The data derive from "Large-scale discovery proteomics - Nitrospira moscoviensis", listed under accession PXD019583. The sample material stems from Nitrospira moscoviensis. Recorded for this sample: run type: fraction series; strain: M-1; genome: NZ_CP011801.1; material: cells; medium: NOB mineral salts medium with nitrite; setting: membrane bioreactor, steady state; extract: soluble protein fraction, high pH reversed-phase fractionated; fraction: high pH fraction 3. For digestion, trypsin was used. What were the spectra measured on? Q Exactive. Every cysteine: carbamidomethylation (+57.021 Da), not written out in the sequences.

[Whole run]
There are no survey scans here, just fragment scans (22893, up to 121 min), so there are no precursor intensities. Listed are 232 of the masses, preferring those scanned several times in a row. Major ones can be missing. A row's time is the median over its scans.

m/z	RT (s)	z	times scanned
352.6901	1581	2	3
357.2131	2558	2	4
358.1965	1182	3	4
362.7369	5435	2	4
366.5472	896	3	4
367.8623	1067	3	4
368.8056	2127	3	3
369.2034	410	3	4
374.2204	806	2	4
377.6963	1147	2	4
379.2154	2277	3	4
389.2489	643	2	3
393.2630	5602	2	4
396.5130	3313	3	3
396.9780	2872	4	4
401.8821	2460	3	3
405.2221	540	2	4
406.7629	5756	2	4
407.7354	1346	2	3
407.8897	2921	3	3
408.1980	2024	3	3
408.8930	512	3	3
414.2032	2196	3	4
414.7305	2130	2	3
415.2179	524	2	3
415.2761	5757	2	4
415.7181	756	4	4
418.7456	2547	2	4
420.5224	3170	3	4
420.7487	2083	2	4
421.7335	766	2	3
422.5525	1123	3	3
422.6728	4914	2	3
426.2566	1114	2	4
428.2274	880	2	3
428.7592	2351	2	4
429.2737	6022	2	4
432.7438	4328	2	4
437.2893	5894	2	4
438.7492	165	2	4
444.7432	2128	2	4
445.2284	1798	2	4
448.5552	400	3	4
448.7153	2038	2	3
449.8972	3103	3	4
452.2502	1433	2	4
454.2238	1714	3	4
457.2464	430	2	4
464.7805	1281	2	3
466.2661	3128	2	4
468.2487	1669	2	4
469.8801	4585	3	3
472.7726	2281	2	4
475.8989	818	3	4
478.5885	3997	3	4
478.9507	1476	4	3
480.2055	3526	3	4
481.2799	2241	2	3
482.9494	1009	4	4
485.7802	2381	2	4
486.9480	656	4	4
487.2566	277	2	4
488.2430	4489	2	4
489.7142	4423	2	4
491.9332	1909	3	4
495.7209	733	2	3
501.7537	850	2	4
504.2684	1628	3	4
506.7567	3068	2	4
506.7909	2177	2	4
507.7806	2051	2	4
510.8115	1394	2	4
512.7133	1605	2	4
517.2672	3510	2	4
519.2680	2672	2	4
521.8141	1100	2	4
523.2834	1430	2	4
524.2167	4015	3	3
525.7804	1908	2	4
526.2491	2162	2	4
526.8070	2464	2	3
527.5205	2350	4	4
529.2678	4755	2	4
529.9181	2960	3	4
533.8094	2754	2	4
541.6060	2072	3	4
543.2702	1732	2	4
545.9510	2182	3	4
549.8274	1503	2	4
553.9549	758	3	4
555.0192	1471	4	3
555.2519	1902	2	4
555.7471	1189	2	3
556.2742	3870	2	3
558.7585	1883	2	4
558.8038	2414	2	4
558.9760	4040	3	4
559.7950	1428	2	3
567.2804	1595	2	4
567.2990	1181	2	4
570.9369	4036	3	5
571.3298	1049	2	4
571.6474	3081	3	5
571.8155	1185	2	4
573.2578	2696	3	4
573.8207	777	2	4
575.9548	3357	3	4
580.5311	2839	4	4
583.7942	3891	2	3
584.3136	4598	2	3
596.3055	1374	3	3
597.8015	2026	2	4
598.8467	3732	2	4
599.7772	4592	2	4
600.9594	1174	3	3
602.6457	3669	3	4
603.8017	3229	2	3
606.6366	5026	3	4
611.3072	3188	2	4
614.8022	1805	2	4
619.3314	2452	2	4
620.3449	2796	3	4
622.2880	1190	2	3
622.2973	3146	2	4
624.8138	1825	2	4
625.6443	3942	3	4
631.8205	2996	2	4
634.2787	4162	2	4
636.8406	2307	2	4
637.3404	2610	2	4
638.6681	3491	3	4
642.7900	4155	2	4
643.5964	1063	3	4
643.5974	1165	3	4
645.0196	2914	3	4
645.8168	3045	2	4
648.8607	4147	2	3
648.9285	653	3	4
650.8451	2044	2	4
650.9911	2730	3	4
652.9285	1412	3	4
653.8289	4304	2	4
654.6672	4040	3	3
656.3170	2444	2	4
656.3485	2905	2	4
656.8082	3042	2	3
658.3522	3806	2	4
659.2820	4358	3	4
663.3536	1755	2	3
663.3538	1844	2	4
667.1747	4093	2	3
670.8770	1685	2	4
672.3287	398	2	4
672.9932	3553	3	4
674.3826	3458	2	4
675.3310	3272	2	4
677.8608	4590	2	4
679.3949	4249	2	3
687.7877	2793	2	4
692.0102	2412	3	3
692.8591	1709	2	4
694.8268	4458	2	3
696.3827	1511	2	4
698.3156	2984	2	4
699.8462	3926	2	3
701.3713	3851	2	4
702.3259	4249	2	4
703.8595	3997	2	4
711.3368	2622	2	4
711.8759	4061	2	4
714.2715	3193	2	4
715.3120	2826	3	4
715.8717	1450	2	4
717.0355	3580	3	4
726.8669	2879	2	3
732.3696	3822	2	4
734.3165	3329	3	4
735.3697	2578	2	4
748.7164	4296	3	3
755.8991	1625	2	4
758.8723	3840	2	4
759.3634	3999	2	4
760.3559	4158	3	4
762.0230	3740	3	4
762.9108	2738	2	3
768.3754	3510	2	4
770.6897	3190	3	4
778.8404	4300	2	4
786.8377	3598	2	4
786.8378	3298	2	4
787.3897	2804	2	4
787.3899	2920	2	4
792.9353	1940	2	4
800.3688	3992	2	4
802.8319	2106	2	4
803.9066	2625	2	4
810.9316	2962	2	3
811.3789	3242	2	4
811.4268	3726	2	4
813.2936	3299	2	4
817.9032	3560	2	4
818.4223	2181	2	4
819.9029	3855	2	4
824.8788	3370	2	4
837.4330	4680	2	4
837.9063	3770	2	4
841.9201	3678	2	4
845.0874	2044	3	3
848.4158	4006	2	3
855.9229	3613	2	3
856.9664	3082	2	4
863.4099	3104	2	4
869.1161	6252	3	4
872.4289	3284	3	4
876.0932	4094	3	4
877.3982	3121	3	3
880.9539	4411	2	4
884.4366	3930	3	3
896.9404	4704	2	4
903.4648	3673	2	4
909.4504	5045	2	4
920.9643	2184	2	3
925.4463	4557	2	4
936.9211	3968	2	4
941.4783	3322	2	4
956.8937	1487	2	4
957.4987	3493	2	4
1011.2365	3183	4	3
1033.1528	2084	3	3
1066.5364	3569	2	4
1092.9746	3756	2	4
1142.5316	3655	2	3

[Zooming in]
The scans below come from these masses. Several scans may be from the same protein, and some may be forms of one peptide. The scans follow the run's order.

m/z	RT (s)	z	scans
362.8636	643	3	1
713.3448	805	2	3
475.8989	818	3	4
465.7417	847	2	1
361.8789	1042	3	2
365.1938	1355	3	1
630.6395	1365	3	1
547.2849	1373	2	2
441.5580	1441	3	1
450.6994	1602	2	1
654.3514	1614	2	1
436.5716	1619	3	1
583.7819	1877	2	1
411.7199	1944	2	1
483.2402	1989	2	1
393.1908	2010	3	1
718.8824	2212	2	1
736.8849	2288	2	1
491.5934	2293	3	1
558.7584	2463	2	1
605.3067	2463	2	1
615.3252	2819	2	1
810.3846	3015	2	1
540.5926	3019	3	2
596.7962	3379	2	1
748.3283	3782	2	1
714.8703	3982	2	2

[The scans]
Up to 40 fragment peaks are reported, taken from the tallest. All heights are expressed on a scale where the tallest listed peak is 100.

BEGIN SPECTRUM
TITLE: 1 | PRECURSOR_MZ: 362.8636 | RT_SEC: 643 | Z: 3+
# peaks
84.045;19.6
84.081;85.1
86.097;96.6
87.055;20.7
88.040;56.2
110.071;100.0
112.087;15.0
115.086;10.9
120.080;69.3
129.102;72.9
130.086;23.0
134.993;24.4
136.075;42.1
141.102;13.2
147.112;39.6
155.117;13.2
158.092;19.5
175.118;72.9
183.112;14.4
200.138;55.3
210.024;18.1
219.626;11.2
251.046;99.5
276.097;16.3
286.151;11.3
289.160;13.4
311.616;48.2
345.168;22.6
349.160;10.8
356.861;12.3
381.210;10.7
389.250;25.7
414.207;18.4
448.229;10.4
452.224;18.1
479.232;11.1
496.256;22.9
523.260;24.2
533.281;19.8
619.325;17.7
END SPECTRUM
Likeliest peptide: REQFHTLR
How sure: 0.95
Protein: 1-deoxy-D-xylulose-5-phosphate synthase (dxs, A0A0K2G973)
Assigned peaks:
m/z 175.12: y1
m/z 389.25: y3
m/z 286.15: b2
m/z 414.21: b3
m/z 158.09: y1-NH3
m/z 448.23: b7-NH3^2
m/z 356.86: parent-H2O^3
m/z 84.05: immonium E-H2O
m/z 86.10: immonium L/I
m/z 110.07: immonium H
m/z 112.09: immonium R-NH3
m/z 120.08: immonium F

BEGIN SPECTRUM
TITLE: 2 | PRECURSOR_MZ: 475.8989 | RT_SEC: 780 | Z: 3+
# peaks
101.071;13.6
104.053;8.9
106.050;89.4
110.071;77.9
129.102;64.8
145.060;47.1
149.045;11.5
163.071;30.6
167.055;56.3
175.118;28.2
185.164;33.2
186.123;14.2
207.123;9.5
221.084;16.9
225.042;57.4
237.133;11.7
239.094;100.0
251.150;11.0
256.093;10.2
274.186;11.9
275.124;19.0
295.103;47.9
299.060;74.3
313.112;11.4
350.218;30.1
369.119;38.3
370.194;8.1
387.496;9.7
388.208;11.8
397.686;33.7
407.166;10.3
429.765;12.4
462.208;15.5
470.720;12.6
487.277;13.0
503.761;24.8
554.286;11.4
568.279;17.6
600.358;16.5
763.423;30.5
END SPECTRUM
Likeliest peptide: LVHHLPHGDEQGS
How sure: 0.99
Protein: 1-deoxy-D-xylulose-5-phosphate synthase (dxs, A0A0K2G973)
Assigned peaks:
m/z 106.05: y1
m/z 163.07: y2
m/z 350.22: b3
m/z 487.28: b4
m/z 600.36: b5
m/z 503.76: b9^2
m/z 568.28: b10^2
m/z 145.06: y2-H2O
m/z 185.16: a2
m/z 388.21: int. HHL
m/z 407.17: int. PHGD
m/z 101.07: immonium Q
m/z 110.07: immonium H

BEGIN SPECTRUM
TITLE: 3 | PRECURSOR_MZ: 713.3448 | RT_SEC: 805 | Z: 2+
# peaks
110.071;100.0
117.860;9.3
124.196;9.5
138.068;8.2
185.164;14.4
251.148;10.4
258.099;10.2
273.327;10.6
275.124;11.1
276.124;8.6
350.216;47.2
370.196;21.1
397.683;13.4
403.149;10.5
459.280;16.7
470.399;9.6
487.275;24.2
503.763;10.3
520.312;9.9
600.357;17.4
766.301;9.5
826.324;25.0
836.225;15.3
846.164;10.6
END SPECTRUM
Same neutral mass as scan 2, at another charge and at about the same time. Shared peaks include scan 2's b3, b4, b5 and b9^2.
Likeliest peptide: LVHHLPHGDEQGS
How sure: 0.90
Protein: 1-deoxy-D-xylulose-5-phosphate synthase (dxs, A0A0K2G973)
Assigned peaks:
m/z 826.32: y8
m/z 350.22: b3
m/z 487.28: b4
m/z 600.36: b5
m/z 503.76: b9^2
m/z 403.15: y4-NH3
m/z 185.16: a2
m/z 459.28: a4
m/z 251.15: int. HL
m/z 275.12: int. HH
m/z 110.07: immonium H

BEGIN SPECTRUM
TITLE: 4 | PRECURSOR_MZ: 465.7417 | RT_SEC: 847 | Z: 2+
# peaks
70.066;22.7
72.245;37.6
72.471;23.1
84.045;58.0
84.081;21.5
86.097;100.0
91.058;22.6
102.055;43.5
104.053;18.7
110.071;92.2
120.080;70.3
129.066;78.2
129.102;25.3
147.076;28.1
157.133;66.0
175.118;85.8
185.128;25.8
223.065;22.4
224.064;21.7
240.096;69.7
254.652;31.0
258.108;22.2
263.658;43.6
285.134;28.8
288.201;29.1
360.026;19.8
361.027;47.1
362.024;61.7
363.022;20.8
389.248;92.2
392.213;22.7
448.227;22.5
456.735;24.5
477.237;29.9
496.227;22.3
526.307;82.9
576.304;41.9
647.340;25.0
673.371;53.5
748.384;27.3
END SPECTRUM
Against scan 1, the neutral mass is about 156.10 Da lighter. The peaks in common include scan 1's y1 and y3. Shifted by that mass: that scan's b3 to 258.11 (b2 here).
Likeliest peptide: EQFHTLR
How sure: 0.99
Protein: 1-deoxy-D-xylulose-5-phosphate synthase (dxs, A0A0K2G973)
Assigned peaks:
m/z 175.12: y1
m/z 288.20: y2
m/z 389.25: y3
m/z 526.31: y4
m/z 263.66: y4^2
m/z 673.37: y5
m/z 258.11: b2
m/z 254.65: y4-H2O^2
m/z 392.21: y6-H2O^2
m/z 240.10: b2-H2O
m/z 102.06: a1
m/z 456.74: parent-H2O^2
m/z 285.13: int. FH
m/z 84.05: immonium E-H2O
m/z 86.10: immonium L/I
m/z 110.07: immonium H
m/z 120.08: immonium F

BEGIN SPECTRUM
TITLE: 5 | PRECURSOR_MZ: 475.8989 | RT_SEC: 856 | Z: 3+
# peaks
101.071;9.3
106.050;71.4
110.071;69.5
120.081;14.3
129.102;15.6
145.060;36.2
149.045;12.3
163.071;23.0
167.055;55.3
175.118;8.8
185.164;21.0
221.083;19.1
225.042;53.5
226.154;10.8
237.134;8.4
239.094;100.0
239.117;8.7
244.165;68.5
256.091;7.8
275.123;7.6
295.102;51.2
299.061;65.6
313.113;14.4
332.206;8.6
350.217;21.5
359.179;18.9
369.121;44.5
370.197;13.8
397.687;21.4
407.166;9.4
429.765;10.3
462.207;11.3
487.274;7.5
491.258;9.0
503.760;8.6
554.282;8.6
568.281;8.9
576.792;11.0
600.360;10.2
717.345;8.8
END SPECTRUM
The same precursor as scan 2. Recurring here: scan 2's b3, b4, b5, b9^2, b10^2, y1 and y2.
Likeliest peptide: LVHHLPHGDEQGS
How sure: 0.99
Protein: 1-deoxy-D-xylulose-5-phosphate synthase (dxs, A0A0K2G973)
Assigned peaks:
m/z 106.05: y1
m/z 163.07: y2
m/z 350.22: b3
m/z 487.27: b4
m/z 600.36: b5
m/z 503.76: b9^2
m/z 568.28: b10^2
m/z 145.06: y2-H2O
m/z 332.21: b3-H2O
m/z 185.16: a2
m/z 407.17: int. PHGD
m/z 101.07: immonium Q
m/z 110.07: immonium H

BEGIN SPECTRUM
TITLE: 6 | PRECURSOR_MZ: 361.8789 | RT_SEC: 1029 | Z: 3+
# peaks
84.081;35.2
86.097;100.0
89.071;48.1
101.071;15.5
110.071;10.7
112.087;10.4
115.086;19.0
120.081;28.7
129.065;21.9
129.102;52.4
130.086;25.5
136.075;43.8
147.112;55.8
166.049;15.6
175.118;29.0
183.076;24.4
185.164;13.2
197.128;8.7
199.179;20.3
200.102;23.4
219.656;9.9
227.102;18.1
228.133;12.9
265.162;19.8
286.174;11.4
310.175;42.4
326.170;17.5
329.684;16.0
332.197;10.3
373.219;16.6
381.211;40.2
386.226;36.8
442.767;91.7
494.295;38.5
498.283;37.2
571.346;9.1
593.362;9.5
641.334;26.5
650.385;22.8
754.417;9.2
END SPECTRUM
Likeliest peptide: AQLIERPTR
How sure: 0.99
Protein: Cupin (NITMOv2_4099, A0A0K2GHS6)
Assigned peaks:
m/z 175.12: y1
m/z 373.22: y3
m/z 265.16: y4^2
m/z 329.68: y5^2
m/z 386.23: y6^2
m/z 442.77: y7^2
m/z 200.10: b2
m/z 641.33: y5-NH3
m/z 754.42: y6-NH3
m/z 498.28: y8-NH3^2
m/z 183.08: b2-NH3
m/z 86.10: immonium L/I
m/z 101.07: immonium Q
m/z 112.09: immonium R-NH3

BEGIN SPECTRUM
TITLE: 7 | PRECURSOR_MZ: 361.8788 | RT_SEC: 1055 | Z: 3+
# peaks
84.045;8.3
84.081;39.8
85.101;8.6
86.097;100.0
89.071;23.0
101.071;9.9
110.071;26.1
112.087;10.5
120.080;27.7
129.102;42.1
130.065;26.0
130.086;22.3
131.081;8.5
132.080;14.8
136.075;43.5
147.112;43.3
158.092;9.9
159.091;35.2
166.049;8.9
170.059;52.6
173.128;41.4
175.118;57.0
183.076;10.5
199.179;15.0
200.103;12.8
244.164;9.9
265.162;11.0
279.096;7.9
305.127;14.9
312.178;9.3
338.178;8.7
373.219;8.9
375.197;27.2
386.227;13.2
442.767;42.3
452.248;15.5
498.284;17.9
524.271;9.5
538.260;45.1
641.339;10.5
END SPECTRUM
Same precursor as scan 6 and at about the same time. The peaks in common include scan 6's b2, y1, y3, y4^2, y6^2 and y7^2.
Likeliest peptide: AQLIERPTR
How sure: 0.99
Protein: Cupin (NITMOv2_4099, A0A0K2GHS6)
Assigned peaks:
m/z 175.12: y1
m/z 373.22: y3
m/z 265.16: y4^2
m/z 386.23: y6^2
m/z 442.77: y7^2
m/z 200.10: b2
m/z 158.09: y1-NH3
m/z 641.34: y5-NH3
m/z 498.28: y8-NH3^2
m/z 183.08: b2-NH3
m/z 84.05: immonium E-H2O
m/z 86.10: immonium L/I
m/z 101.07: immonium Q
m/z 112.09: immonium R-NH3

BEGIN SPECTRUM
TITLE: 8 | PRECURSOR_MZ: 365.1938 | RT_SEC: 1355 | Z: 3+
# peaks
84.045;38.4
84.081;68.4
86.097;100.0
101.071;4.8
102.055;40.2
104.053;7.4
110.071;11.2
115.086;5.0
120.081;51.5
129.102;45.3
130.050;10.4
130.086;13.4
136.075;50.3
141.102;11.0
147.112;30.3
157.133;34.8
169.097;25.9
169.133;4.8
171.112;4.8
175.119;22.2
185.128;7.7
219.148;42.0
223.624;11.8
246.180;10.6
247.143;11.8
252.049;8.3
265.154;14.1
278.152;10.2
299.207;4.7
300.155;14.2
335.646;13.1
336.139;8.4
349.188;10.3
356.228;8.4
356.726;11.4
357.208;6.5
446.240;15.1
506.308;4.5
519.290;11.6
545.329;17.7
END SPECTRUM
Likeliest peptide: KGLGYEPAMK
How sure: 0.99
Protein: 1-deoxy-D-xylulose-5-phosphate synthase (dxs, A0A0K2G973)
Assigned peaks:
m/z 147.11: y1
m/z 278.15: y2
m/z 349.19: y3
m/z 446.24: y4
m/z 223.62: y4^2
m/z 299.21: b3
m/z 356.23: b4
m/z 519.29: b5
m/z 129.10: y1-H2O
m/z 130.09: y1-NH3
m/z 169.10: b2-NH3
m/z 141.10: b3-H2O^2
m/z 84.05: immonium E-H2O
m/z 84.08: immonium K-NH3
m/z 86.10: immonium L/I
m/z 102.06: immonium E
m/z 104.05: immonium M
m/z 136.08: immonium Y

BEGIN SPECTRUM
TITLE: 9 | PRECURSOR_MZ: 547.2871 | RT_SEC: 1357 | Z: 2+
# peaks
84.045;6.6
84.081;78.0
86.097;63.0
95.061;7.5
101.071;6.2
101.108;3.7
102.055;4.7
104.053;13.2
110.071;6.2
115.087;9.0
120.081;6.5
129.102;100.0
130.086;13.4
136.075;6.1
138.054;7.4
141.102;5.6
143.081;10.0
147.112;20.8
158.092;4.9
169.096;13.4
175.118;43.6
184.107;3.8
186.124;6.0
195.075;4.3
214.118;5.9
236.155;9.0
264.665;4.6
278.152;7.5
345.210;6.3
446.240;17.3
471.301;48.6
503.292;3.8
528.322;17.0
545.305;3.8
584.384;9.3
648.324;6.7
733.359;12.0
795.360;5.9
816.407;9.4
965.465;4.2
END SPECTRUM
Same neutral mass as scan 8, at another charge and at about the same time. Recurring here: scan 8's y1, y2 and y4.
Likeliest peptide: KGLGYEPAMK
How sure: 0.99
Protein: 1-deoxy-D-xylulose-5-phosphate synthase (dxs, A0A0K2G973)
Assigned peaks:
m/z 147.11: y1
m/z 278.15: y2
m/z 446.24: y4
m/z 795.36: y7
m/z 965.47: y9
m/z 186.12: b2
m/z 648.32: b6
m/z 816.41: b8
m/z 129.10: y1-H2O
m/z 130.09: y1-NH3
m/z 169.10: b2-NH3
m/z 101.11: a1
m/z 84.05: immonium E-H2O
m/z 84.08: immonium K-NH3
m/z 86.10: immonium L/I
m/z 102.06: immonium E
m/z 104.05: immonium M
m/z 136.08: immonium Y

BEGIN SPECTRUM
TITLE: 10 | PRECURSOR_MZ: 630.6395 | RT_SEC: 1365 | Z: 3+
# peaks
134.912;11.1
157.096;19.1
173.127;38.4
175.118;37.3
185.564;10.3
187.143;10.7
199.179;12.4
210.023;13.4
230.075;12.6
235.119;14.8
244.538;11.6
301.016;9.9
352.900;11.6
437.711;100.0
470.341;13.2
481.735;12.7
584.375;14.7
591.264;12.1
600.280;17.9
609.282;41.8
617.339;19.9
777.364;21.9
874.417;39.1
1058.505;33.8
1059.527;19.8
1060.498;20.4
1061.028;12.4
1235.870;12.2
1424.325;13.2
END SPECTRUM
Likeliest peptide: not identified

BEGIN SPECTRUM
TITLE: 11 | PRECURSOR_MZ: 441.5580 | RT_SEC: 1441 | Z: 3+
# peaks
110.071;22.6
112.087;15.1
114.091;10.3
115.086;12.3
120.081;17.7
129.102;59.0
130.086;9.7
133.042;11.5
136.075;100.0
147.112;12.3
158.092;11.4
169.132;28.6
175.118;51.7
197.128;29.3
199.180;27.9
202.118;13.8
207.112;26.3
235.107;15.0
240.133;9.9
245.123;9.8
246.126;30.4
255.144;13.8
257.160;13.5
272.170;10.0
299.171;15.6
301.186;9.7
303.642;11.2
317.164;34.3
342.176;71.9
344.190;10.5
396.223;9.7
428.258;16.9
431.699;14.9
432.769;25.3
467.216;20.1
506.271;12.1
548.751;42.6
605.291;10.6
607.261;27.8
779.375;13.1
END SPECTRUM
Likeliest peptide: LLYANDAACRR
How sure: 0.99
Protein: histidine kinase (NITMOv2_0513, A0A0K2G7X2)
Assigned peaks:
m/z 175.12: y1
m/z 246.13: y3^2
m/z 317.16: y5^2
m/z 431.70: y7^2
m/z 467.22: y8^2
m/z 548.75: y9^2
m/z 605.29: y10^2
m/z 158.09: y1-NH3
m/z 199.18: a2
m/z 112.09: immonium R-NH3
m/z 133.04: immonium C(cam)
m/z 136.08: immonium Y

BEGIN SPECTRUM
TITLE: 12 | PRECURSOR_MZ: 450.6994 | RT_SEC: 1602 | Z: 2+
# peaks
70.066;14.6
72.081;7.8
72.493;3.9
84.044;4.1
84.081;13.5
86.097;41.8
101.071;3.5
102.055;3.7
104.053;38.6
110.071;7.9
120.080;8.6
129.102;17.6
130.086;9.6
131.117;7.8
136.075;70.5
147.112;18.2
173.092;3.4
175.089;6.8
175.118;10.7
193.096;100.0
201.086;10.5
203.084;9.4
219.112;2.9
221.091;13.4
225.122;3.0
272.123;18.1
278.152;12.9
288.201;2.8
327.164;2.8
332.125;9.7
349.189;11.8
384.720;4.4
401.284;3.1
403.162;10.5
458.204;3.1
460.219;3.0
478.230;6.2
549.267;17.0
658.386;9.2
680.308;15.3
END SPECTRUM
Likeliest peptide: GYMAEAMK
How sure: 0.99
Protein: Putative Universal stress protein UspA (Modular protein) (NITMOv2_0498, A0A0K2G7V8)
Assigned peaks:
m/z 147.11: y1
m/z 278.15: y2
m/z 349.19: y3
m/z 478.23: y4
m/z 549.27: y5
m/z 680.31: y6
m/z 221.09: b2
m/z 129.10: y1-H2O
m/z 130.09: y1-NH3
m/z 460.22: y4-H2O
m/z 193.10: a2
m/z 173.09: int. AE-CO
m/z 175.09: int. MA-CO
m/z 201.09: int. AE
m/z 203.08: int. MA
m/z 272.12: int. AEA
m/z 332.13: int. MAE
m/z 403.16: int. MAEA
m/z 84.04: immonium E-H2O
m/z 84.08: immonium K-NH3
m/z 102.06: immonium E
m/z 104.05: immonium M
m/z 136.08: immonium Y

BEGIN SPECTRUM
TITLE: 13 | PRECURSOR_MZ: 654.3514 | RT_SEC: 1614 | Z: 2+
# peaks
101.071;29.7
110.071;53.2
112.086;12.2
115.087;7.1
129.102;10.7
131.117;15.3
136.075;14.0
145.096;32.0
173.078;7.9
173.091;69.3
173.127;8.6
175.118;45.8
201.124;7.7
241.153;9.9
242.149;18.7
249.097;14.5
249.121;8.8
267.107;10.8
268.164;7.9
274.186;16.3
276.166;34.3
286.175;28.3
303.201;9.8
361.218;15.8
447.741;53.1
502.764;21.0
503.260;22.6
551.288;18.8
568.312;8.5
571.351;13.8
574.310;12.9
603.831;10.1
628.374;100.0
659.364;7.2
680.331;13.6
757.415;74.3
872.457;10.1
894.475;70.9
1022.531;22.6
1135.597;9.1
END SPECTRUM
Likeliest peptide: TALQHEGPISVR
How sure: 0.99
Protein: 1-deoxy-D-xylulose-5-phosphate synthase (dxs, A0A0K2G973)
Assigned peaks:
m/z 175.12: y1
m/z 274.19: y2
m/z 361.22: y3
m/z 571.35: y5
m/z 628.37: y6
m/z 757.42: y7
m/z 894.48: y8
m/z 447.74: y8^2
m/z 1022.53: y9
m/z 568.31: y10^2
m/z 603.83: y11^2
m/z 173.09: b2
m/z 286.18: b3
m/z 551.29: b5
m/z 680.33: b6
m/z 502.76: y9-H2O^2
m/z 503.26: y9-NH3^2
m/z 268.16: b3-H2O
m/z 145.10: a2
m/z 173.13: int. IS-CO
m/z 201.12: int. IS
m/z 242.15: int. LQ
m/z 249.10: int. HE-H2O
m/z 267.11: int. HE
m/z 101.07: immonium Q
m/z 110.07: immonium H
m/z 112.09: immonium R-NH3

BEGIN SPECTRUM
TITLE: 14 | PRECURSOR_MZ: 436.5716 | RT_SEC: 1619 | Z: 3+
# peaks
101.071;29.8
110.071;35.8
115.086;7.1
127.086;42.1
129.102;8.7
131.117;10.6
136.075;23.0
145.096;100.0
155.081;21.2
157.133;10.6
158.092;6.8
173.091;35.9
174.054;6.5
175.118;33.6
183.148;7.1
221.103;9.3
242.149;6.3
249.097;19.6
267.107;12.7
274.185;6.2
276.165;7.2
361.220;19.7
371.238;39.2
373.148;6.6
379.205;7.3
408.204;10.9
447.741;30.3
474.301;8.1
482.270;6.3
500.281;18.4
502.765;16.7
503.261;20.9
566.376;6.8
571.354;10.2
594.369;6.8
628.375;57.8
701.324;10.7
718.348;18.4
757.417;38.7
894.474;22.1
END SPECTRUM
Same neutral mass as scan 13, at another charge and at about the same time. The peaks in common include scan 13's y1, y2, y3, y5, y6, y7, y8 and y8^2.
Likeliest peptide: TALQHEGPISVR
How sure: 0.99
Protein: 1-deoxy-D-xylulose-5-phosphate synthase (dxs, A0A0K2G973)
Assigned peaks:
m/z 175.12: y1
m/z 274.19: y2
m/z 361.22: y3
m/z 474.30: y4
m/z 571.35: y5
m/z 628.38: y6
m/z 757.42: y7
m/z 894.47: y8
m/z 447.74: y8^2
m/z 173.09: b2
m/z 158.09: y1-NH3
m/z 502.77: y9-H2O^2
m/z 503.26: y9-NH3^2
m/z 155.08: b2-H2O
m/z 145.10: a2
m/z 242.15: int. LQ
m/z 249.10: int. HE-H2O
m/z 267.11: int. HE
m/z 379.21: int. LQH
m/z 101.07: immonium Q
m/z 110.07: immonium H

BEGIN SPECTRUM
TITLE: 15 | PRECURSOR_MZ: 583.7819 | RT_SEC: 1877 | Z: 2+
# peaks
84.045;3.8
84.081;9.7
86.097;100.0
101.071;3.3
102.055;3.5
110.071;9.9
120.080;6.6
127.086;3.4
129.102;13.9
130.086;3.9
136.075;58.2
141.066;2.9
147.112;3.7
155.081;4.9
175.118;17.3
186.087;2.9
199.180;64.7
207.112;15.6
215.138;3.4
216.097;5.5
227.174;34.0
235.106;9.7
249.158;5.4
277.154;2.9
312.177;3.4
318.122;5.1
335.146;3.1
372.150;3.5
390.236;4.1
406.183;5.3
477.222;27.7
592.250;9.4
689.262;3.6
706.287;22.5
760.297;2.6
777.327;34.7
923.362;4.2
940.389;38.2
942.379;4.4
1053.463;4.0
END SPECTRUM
Likeliest peptide: LLYANDAACR
How sure: 0.99
Protein: histidine kinase (NITMOv2_0513, A0A0K2G7X2)
Assigned peaks:
m/z 175.12: y1
m/z 335.15: y2
m/z 406.18: y3
m/z 477.22: y4
m/z 592.25: y5
m/z 706.29: y6
m/z 777.33: y7
m/z 940.39: y8
m/z 1053.46: y9
m/z 227.17: b2
m/z 390.24: b3
m/z 318.12: y2-NH3
m/z 689.26: y6-NH3
m/z 760.30: y7-NH3
m/z 923.36: y8-NH3
m/z 199.18: a2
m/z 186.09: int. AN
m/z 207.11: int. YA-CO
m/z 235.11: int. YA
m/z 249.16: int. LY-CO
m/z 277.15: int. LY
m/z 372.15: int. ANDA
m/z 86.10: immonium L/I
m/z 136.08: immonium Y

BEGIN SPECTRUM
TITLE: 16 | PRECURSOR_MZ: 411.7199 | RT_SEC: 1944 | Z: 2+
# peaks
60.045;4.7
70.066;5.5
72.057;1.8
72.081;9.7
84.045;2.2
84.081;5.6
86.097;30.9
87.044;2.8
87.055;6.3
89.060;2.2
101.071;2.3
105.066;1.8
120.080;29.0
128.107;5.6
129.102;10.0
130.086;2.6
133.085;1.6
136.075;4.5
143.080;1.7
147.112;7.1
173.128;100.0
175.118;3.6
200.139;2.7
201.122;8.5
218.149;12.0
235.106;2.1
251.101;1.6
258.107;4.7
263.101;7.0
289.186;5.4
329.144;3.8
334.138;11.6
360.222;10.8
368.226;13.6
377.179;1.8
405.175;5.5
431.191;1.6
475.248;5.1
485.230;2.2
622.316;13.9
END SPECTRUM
Likeliest peptide: SIFDAAAK
How sure: 0.99
Protein: Putative Universal stress protein UspA (Modular protein) (NITMOv2_0498, A0A0K2G7V8)
Assigned peaks:
m/z 147.11: y1
m/z 218.15: y2
m/z 289.19: y3
m/z 360.22: y4
m/z 475.25: y5
m/z 622.32: y6
m/z 201.12: b2
m/z 129.10: y1-H2O
m/z 130.09: y1-NH3
m/z 200.14: y2-H2O
m/z 60.05: a1
m/z 173.13: a2
m/z 143.08: int. AA
m/z 235.11: int. FD-CO
m/z 258.11: int. DAA
m/z 263.10: int. FD
m/z 329.14: int. DAAA
m/z 334.14: int. FDA
m/z 405.18: int. FDAA
m/z 84.08: immonium K-NH3
m/z 86.10: immonium L/I
m/z 120.08: immonium F

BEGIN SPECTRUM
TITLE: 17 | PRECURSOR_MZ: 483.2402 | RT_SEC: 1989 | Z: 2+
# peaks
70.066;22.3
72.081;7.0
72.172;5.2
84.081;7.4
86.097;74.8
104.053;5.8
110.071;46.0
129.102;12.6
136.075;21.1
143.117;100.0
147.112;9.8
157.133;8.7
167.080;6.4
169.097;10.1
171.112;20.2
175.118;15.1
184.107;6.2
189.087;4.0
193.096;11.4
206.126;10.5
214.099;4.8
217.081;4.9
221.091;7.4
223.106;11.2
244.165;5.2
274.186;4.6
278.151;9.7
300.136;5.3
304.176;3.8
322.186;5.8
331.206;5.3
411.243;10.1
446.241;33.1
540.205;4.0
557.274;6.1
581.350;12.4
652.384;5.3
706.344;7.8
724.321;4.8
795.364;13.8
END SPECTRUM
Relative to scan 8, the neutral mass is about 128.09 Da lighter. Shared peaks include scan 8's y1, y2 and y4. Moved by the same mass: scan 8's b3 to 171.11 (b2 here).
Likeliest peptide: GLGYEPAMK
How sure: 0.99
Protein: 1-deoxy-D-xylulose-5-phosphate synthase (dxs, A0A0K2G973)
Assigned peaks:
m/z 147.11: y1
m/z 278.15: y2
m/z 446.24: y4
m/z 795.36: y7
m/z 171.11: b2
m/z 129.10: y1-H2O
m/z 557.27: y5-H2O
m/z 143.12: a2
m/z 169.10: int. PA
m/z 193.10: int. GY-CO
m/z 221.09: int. GY
m/z 300.14: int. PAM
m/z 70.07: immonium P
m/z 84.08: immonium K-NH3
m/z 86.10: immonium L/I
m/z 104.05: immonium M
m/z 136.08: immonium Y

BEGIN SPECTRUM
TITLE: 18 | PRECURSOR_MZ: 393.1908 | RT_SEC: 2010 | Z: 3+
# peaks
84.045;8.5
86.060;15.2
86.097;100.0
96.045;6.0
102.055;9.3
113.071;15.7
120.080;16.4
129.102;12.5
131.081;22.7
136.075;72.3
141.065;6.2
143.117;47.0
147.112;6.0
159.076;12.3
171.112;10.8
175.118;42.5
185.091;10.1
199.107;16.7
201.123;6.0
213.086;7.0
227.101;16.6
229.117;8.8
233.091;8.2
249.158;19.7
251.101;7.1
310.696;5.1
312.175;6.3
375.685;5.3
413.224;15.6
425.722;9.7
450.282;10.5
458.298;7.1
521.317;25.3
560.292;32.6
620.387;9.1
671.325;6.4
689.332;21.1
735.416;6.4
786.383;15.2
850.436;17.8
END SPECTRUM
Likeliest peptide: LYDPEFTHR
How sure: 0.98
Protein: Precorrin-4 C(11)-methyltransferase (cobM, A0A0K2GAQ3)
Assigned peaks:
m/z 175.12: y1
m/z 312.18: y2
m/z 413.22: y3
m/z 560.29: y4
m/z 689.33: y5
m/z 786.38: y6
m/z 671.33: y5-H2O
m/z 249.16: a2
m/z 185.09: int. DP-CO
m/z 199.11: int. PE-CO
m/z 213.09: int. DP
m/z 227.10: int. PE
m/z 84.05: immonium E-H2O
m/z 86.10: immonium L/I
m/z 102.06: immonium E
m/z 120.08: immonium F
m/z 136.08: immonium Y
Apparently also in the isolation window: GTGIDDVAFKR, 3+, precursor 393.54. Ions: b2 159.08, y3 450.28, y4 521.32, y5 620.39, y6 735.42, y7 850.44

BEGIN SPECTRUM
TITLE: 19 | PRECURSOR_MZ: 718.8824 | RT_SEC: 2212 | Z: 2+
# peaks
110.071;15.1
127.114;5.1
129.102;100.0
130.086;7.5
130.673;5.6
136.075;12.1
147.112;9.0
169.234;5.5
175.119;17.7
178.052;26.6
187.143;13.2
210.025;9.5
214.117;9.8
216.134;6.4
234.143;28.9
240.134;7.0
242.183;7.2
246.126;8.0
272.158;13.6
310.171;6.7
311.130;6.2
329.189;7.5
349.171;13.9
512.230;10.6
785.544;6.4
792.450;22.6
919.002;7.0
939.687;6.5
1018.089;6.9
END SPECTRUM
Likeliest peptide: unidentified

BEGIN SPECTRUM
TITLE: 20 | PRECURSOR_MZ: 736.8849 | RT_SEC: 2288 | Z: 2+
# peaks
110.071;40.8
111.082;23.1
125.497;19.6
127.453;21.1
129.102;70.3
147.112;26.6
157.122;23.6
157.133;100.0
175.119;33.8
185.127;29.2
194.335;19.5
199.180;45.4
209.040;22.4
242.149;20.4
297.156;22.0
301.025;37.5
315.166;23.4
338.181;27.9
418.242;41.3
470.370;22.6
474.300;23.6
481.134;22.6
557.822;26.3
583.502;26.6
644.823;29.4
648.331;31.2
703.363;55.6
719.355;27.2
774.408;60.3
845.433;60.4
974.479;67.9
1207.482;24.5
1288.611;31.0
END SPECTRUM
Likeliest peptide: ALGGSLEAAGIDRDK
How sure: 0.99
Protein: Putative Universal stress protein UspA (Modular protein) (NITMOv2_0498, A0A0K2G7V8)
Assigned peaks:
m/z 147.11: y1
m/z 418.24: y3
m/z 703.36: y6
m/z 774.41: y7
m/z 845.43: y8
m/z 974.48: y9
m/z 644.82: y13^2
m/z 185.13: b2
m/z 242.15: b3
m/z 129.10: y1-H2O
m/z 157.13: a2
m/z 315.17: int. LGGS

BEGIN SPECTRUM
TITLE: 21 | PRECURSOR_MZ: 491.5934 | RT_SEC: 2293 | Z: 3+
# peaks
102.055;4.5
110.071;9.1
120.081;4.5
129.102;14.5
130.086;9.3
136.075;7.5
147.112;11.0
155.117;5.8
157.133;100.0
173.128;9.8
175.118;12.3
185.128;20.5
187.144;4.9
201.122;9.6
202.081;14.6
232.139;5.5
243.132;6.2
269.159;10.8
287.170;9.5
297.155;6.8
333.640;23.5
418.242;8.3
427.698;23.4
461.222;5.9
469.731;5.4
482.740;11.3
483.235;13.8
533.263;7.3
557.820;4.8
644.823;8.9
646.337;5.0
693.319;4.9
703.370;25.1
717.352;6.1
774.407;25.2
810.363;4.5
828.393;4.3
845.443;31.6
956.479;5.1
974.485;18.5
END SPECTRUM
Same neutral mass as scan 20, at another charge and at about the same time. The peaks in common include that scan's b2, y1, y3, y6, y7, y8, y9 and y13^2.
Likeliest peptide: ALGGSLEAAGIDRDK
How sure: 0.99
Protein: Putative Universal stress protein UspA (Modular protein) (NITMOv2_0498, A0A0K2G7V8)
Assigned peaks:
m/z 147.11: y1
m/z 418.24: y3
m/z 533.26: y4
m/z 703.37: y6
m/z 774.41: y7
m/z 845.44: y8
m/z 974.49: y9
m/z 644.82: y13^2
m/z 185.13: b2
m/z 129.10: y1-H2O
m/z 130.09: y1-NH3
m/z 956.48: y9-H2O
m/z 157.13: a2
m/z 173.13: int. SL-CO
m/z 201.12: int. SL
m/z 202.08: int. GGS
m/z 243.13: int. LE
m/z 102.06: immonium E

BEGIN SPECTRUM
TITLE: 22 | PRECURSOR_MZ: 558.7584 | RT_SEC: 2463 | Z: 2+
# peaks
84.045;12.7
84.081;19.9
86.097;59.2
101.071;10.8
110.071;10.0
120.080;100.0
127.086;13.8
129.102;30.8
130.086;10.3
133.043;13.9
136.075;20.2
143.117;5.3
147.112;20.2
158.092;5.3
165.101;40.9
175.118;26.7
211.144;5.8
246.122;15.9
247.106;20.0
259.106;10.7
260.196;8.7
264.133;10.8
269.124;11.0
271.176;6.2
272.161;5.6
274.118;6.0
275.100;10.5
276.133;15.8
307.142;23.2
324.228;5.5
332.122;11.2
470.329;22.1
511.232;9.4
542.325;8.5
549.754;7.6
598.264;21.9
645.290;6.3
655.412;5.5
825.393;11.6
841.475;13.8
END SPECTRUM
Likeliest peptide: QYGGLSGFCK
How sure: 0.99
Protein: 1-deoxy-D-xylulose-5-phosphate synthase (dxs, A0A0K2G973)
Assigned peaks:
m/z 147.11: y1
m/z 307.14: y2
m/z 511.23: y4
m/z 598.26: y5
m/z 825.39: y8
m/z 129.10: y1-H2O
m/z 130.09: y1-NH3
m/z 274.12: b2-H2O
m/z 275.10: b2-NH3
m/z 332.12: b3-NH3
m/z 645.29: b7-H2O
m/z 101.07: a1
m/z 264.13: a2
m/z 549.75: parent-H2O^2
m/z 84.05: immonium Q-NH3
m/z 84.08: immonium K-NH3
m/z 86.10: immonium L/I
m/z 120.08: immonium F
m/z 133.04: immonium C(cam)
m/z 136.08: immonium Y

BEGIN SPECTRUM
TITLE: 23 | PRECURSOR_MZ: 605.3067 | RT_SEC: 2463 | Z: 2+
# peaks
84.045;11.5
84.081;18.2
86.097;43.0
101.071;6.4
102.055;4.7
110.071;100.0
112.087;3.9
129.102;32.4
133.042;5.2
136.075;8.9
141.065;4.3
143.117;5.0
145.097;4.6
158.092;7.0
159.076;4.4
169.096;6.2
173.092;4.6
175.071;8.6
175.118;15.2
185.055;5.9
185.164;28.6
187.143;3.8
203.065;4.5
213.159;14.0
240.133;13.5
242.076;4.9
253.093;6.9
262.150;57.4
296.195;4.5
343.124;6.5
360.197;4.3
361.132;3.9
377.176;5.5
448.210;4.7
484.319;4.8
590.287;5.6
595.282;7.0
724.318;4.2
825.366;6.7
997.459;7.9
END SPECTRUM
Likeliest peptide: VLTATEFAN(deam)SR
How sure: 0.99
Protein: Precorrin-4 C(11)-methyltransferase (cobM, A0A0K2GAQ3)
Assigned peaks:
m/z 175.12: y1
m/z 262.15: y2
m/z 377.18: y3
m/z 448.21: y4
m/z 595.28: y5
m/z 724.32: y6
m/z 825.37: y7
m/z 997.46: y9
m/z 213.16: b2
m/z 158.09: y1-NH3
m/z 296.20: b3-H2O
m/z 185.16: a2
m/z 145.10: int. TA-CO
m/z 173.09: int. TA
m/z 175.07: int. N(deam)S-CO
m/z 185.06: int. N(deam)S-H2O
m/z 203.07: int. N(deam)S
m/z 84.05: immonium E-H2O
m/z 86.10: immonium L/I
m/z 102.06: immonium E
m/z 112.09: immonium R-NH3

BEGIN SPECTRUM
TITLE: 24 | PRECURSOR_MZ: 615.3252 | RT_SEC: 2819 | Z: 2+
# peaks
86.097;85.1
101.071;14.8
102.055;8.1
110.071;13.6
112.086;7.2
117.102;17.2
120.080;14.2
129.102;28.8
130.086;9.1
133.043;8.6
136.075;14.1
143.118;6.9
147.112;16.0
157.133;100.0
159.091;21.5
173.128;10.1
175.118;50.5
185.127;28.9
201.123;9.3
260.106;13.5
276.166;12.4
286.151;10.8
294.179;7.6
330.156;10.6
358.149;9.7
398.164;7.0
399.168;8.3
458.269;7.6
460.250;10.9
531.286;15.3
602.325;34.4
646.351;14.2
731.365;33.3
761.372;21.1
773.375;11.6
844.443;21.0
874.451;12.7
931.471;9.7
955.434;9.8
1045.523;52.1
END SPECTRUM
Against scan 20, this peptide measures about 243.12 Da lighter. The peaks in common include scan 20's b2. Moved by the same mass: scan 20's y3 to 175.12 (y1 here), y6 to 460.25 (y4 here), y7 to 531.29 (y5 here), y8 to 602.33 (y6 here), y9 to 731.37 (y7 here).
Likeliest peptide: ALGGSLEAAGIDR
How sure: 0.99
Protein: Putative Universal stress protein UspA (Modular protein) (NITMOv2_0498, A0A0K2G7V8)
Assigned peaks:
m/z 175.12: y1
m/z 460.25: y4
m/z 531.29: y5
m/z 602.33: y6
m/z 731.37: y7
m/z 844.44: y8
m/z 931.47: y9
m/z 1045.52: y11
m/z 185.13: b2
m/z 157.13: a2
m/z 173.13: int. SL-CO
m/z 201.12: int. SL
m/z 86.10: immonium L/I
m/z 102.06: immonium E
m/z 112.09: immonium R-NH3

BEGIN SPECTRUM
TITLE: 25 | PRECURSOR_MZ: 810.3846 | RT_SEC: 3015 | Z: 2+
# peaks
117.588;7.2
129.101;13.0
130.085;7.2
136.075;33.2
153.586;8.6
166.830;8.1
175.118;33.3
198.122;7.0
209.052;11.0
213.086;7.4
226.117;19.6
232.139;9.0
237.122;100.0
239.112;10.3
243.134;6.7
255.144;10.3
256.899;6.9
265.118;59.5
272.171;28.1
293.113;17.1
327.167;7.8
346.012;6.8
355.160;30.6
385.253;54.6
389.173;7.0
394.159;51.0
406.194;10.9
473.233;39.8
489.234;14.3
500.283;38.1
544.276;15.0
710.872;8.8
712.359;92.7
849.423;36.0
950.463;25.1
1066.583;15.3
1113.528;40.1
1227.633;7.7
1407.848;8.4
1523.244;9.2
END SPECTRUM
Likeliest peptide: TYELYTHPDDLPR
How sure: 0.99
Protein: histidine kinase (NITMOv2_0513, A0A0K2G7X2)
Assigned peaks:
m/z 175.12: y1
m/z 272.17: y2
m/z 385.25: y3
m/z 500.28: y4
m/z 712.36: y6
m/z 849.42: y7
m/z 950.46: y8
m/z 1113.53: y9
m/z 265.12: b2
m/z 394.16: b3
m/z 255.14: y2-NH3
m/z 489.23: b4-H2O
m/z 237.12: a2
m/z 213.09: int. PD
m/z 239.11: int. TH
m/z 243.13: int. EL
m/z 293.11: int. YE
m/z 406.19: int. YEL
m/z 136.08: immonium Y

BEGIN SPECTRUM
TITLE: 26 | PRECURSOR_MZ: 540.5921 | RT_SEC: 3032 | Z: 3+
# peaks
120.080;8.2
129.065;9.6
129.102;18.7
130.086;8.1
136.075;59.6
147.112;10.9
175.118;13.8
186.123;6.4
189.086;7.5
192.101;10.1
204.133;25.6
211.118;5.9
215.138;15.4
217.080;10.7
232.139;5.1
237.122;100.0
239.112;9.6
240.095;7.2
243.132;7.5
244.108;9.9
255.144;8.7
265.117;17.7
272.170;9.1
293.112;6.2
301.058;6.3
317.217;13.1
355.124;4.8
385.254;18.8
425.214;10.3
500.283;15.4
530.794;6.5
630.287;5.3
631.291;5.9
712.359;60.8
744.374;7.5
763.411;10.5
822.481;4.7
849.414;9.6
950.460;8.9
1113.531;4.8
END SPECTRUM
Same neutral mass as scan 25, at another charge and at about the same time. Recurring here: scan 25's y1, y2, y3, y4, y6, y7, y8 and y9.
Likeliest peptide: TYELYTHPDDLPR
How sure: 0.99
Protein: histidine kinase (NITMOv2_0513, A0A0K2G7X2)
Assigned peaks:
m/z 175.12: y1
m/z 272.17: y2
m/z 385.25: y3
m/z 500.28: y4
m/z 712.36: y6
m/z 849.41: y7
m/z 425.21: y7^2
m/z 950.46: y8
m/z 1113.53: y9
m/z 265.12: b2
m/z 255.14: y2-NH3
m/z 237.12: a2
m/z 211.12: int. TH-CO
m/z 215.14: int. EL-CO
m/z 239.11: int. TH
m/z 243.13: int. EL
m/z 293.11: int. YE
m/z 136.08: immonium Y

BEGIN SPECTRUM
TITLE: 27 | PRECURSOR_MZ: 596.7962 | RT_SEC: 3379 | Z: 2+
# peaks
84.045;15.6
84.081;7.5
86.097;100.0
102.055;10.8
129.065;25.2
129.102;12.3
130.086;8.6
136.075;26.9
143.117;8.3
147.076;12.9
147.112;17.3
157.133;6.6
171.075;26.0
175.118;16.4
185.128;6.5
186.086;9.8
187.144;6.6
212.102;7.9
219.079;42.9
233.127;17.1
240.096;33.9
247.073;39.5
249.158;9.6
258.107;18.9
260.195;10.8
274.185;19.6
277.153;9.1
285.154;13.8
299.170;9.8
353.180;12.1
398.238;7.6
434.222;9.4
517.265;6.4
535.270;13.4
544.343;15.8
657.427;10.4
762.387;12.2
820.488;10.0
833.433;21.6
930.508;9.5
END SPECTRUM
Likeliest peptide: DMIANLTGTEK
How sure: 0.99
Protein: Putative Universal stress protein UspA (Modular protein) (NITMOv2_0498, A0A0K2G7V8)
Assigned peaks:
m/z 147.11: y1
m/z 434.22: y4
m/z 535.27: y5
m/z 833.43: y8
m/z 247.07: b2
m/z 129.10: y1-H2O
m/z 130.09: y1-NH3
m/z 219.08: a2
m/z 299.17: int. IAN
m/z 84.05: immonium E-H2O
m/z 84.08: immonium K-NH3
m/z 86.10: immonium L/I
m/z 102.06: immonium E

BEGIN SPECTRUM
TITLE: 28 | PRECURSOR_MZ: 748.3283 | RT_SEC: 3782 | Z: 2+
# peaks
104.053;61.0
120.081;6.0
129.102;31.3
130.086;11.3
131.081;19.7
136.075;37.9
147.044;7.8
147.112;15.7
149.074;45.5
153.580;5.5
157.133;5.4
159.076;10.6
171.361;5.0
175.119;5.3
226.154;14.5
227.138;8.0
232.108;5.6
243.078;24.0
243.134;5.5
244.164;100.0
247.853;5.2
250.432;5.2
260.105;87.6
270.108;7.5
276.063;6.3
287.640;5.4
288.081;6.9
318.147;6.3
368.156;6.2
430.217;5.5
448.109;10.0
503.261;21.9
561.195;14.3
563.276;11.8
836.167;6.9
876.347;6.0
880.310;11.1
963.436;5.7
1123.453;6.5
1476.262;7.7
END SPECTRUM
Likeliest peptide: MQICDDGIGFDPK
How sure: 0.99
Protein: histidine kinase (NITMOv2_0513, A0A0K2G7X2)
Assigned peaks:
m/z 147.11: y1
m/z 244.16: y2
m/z 563.28: y5
m/z 963.44: y9
m/z 1123.45: y10
m/z 260.11: b2
m/z 129.10: y1-H2O
m/z 130.09: y1-NH3
m/z 226.15: y2-H2O
m/z 227.14: y2-NH3
m/z 243.08: b2-NH3
m/z 232.11: a2
m/z 276.06: int. CD
m/z 288.08: int. DDG
m/z 448.11: int. CDDG
m/z 104.05: immonium M
m/z 120.08: immonium F

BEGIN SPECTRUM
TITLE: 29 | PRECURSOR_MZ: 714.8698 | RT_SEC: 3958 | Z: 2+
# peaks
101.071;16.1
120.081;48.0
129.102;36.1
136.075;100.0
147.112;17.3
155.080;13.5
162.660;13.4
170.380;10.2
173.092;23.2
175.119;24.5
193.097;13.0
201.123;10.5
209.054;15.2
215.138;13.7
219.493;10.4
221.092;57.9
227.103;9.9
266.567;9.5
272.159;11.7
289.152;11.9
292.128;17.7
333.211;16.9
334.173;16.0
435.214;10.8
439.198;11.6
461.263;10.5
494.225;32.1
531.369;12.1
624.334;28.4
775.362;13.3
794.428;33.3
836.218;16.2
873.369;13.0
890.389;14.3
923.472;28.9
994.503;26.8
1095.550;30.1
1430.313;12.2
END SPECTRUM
Likeliest peptide: YGLTAEGIYQSVK
How sure: 0.99
Protein: 1-deoxy-D-xylulose-5-phosphate synthase (dxs, A0A0K2G973)
Assigned peaks:
m/z 147.11: y1
m/z 333.21: y3
m/z 461.26: y4
m/z 624.33: y5
m/z 794.43: y7
m/z 923.47: y8
m/z 994.50: y9
m/z 1095.55: y10
m/z 221.09: b2
m/z 334.17: b3
m/z 435.21: b4
m/z 129.10: y1-H2O
m/z 193.10: a2
m/z 155.08: int. TA-H2O
m/z 173.09: int. TA
m/z 215.14: int. LT
m/z 272.16: int. GLT
m/z 292.13: int. YQ
m/z 101.07: immonium Q
m/z 136.08: immonium Y

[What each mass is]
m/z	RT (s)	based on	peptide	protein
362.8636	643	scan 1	REQFHTLR	dxs
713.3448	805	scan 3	LVHHLPHGDEQGS	dxs
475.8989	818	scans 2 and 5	LVHHLPHGDEQGS	dxs
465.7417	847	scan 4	EQFHTLR	dxs
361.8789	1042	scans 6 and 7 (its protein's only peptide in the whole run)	AQLIERPTR	Cupin (A0A0K2GHS6) (rests on one peptide)
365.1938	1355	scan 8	KGLGYEPAMK	dxs
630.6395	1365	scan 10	unassigned	-
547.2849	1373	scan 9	KGLGYEPAMK	dxs
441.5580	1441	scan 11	LLYANDAACRR	histidine kinase (A0A0K2G7X2)
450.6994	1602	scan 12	GYMAEAMK	Putative Universal stress protein UspA (Modular protein) (A0A0K2G7V8)
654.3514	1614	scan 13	TALQHEGPISVR	dxs
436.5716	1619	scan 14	TALQHEGPISVR	dxs
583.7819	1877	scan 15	LLYANDAACR	histidine kinase (A0A0K2G7X2)
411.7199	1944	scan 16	SIFDAAAK	Putative Universal stress protein UspA (Modular protein) (A0A0K2G7V8)
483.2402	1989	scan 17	GLGYEPAMK	dxs
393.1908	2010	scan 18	LYDPEFTHR	cobM
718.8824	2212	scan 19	unassigned	-
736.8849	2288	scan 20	ALGGSLEAAGIDRDK	Putative Universal stress protein UspA (Modular protein) (A0A0K2G7V8)
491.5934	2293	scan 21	ALGGSLEAAGIDRDK	Putative Universal stress protein UspA (Modular protein) (A0A0K2G7V8)
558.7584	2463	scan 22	QYGGLSGFCK	dxs
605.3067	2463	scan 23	VLTATEFAN(deam)SR	cobM
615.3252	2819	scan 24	ALGGSLEAAGIDR	Putative Universal stress protein UspA (Modular protein) (A0A0K2G7V8)
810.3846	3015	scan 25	TYELYTHPDDLPR	histidine kinase (A0A0K2G7X2)
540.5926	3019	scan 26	TYELYTHPDDLPR	histidine kinase (A0A0K2G7X2)
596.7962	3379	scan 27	DMIANLTGTEK	Putative Universal stress protein UspA (Modular protein) (A0A0K2G7V8)
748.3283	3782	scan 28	MQICDDGIGFDPK	histidine kinase (A0A0K2G7X2)
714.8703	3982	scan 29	YGLTAEGIYQSVK	dxs

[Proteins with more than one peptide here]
- Scans 1, 2, 3, 4, 5, 8, 9, 13, 14, 17, 22 and 29: 8 peptides of 1-deoxy-D-xylulose-5-phosphate synthase (dxs, A0A0K2G973). These scans cover residues 85-102, 281-290, 459-470, 606-618 and 636-648 of its 648 residues.
- Scans 11, 15, 25, 26 and 28: 4 peptides of histidine kinase (NITMOv2_0513, A0A0K2G7X2). These scans cover residues 467-477, 612-624 and 833-845 of its 889 residues.
- Scans 12, 16, 20, 21, 24 and 27: 5 peptides of Putative Universal stress protein UspA (Modular protein) (NITMOv2_0498, A0A0K2G7V8). These scans cover residues 403-417, 496-503, 676-683 and 689-699 of its 701 residues.
- Scans 18 and 23: 2 peptides of Precorrin-4 C(11)-methyltransferase (cobM, A0A0K2GAQ3). These scans cover residues 227-246 of its 263 residues.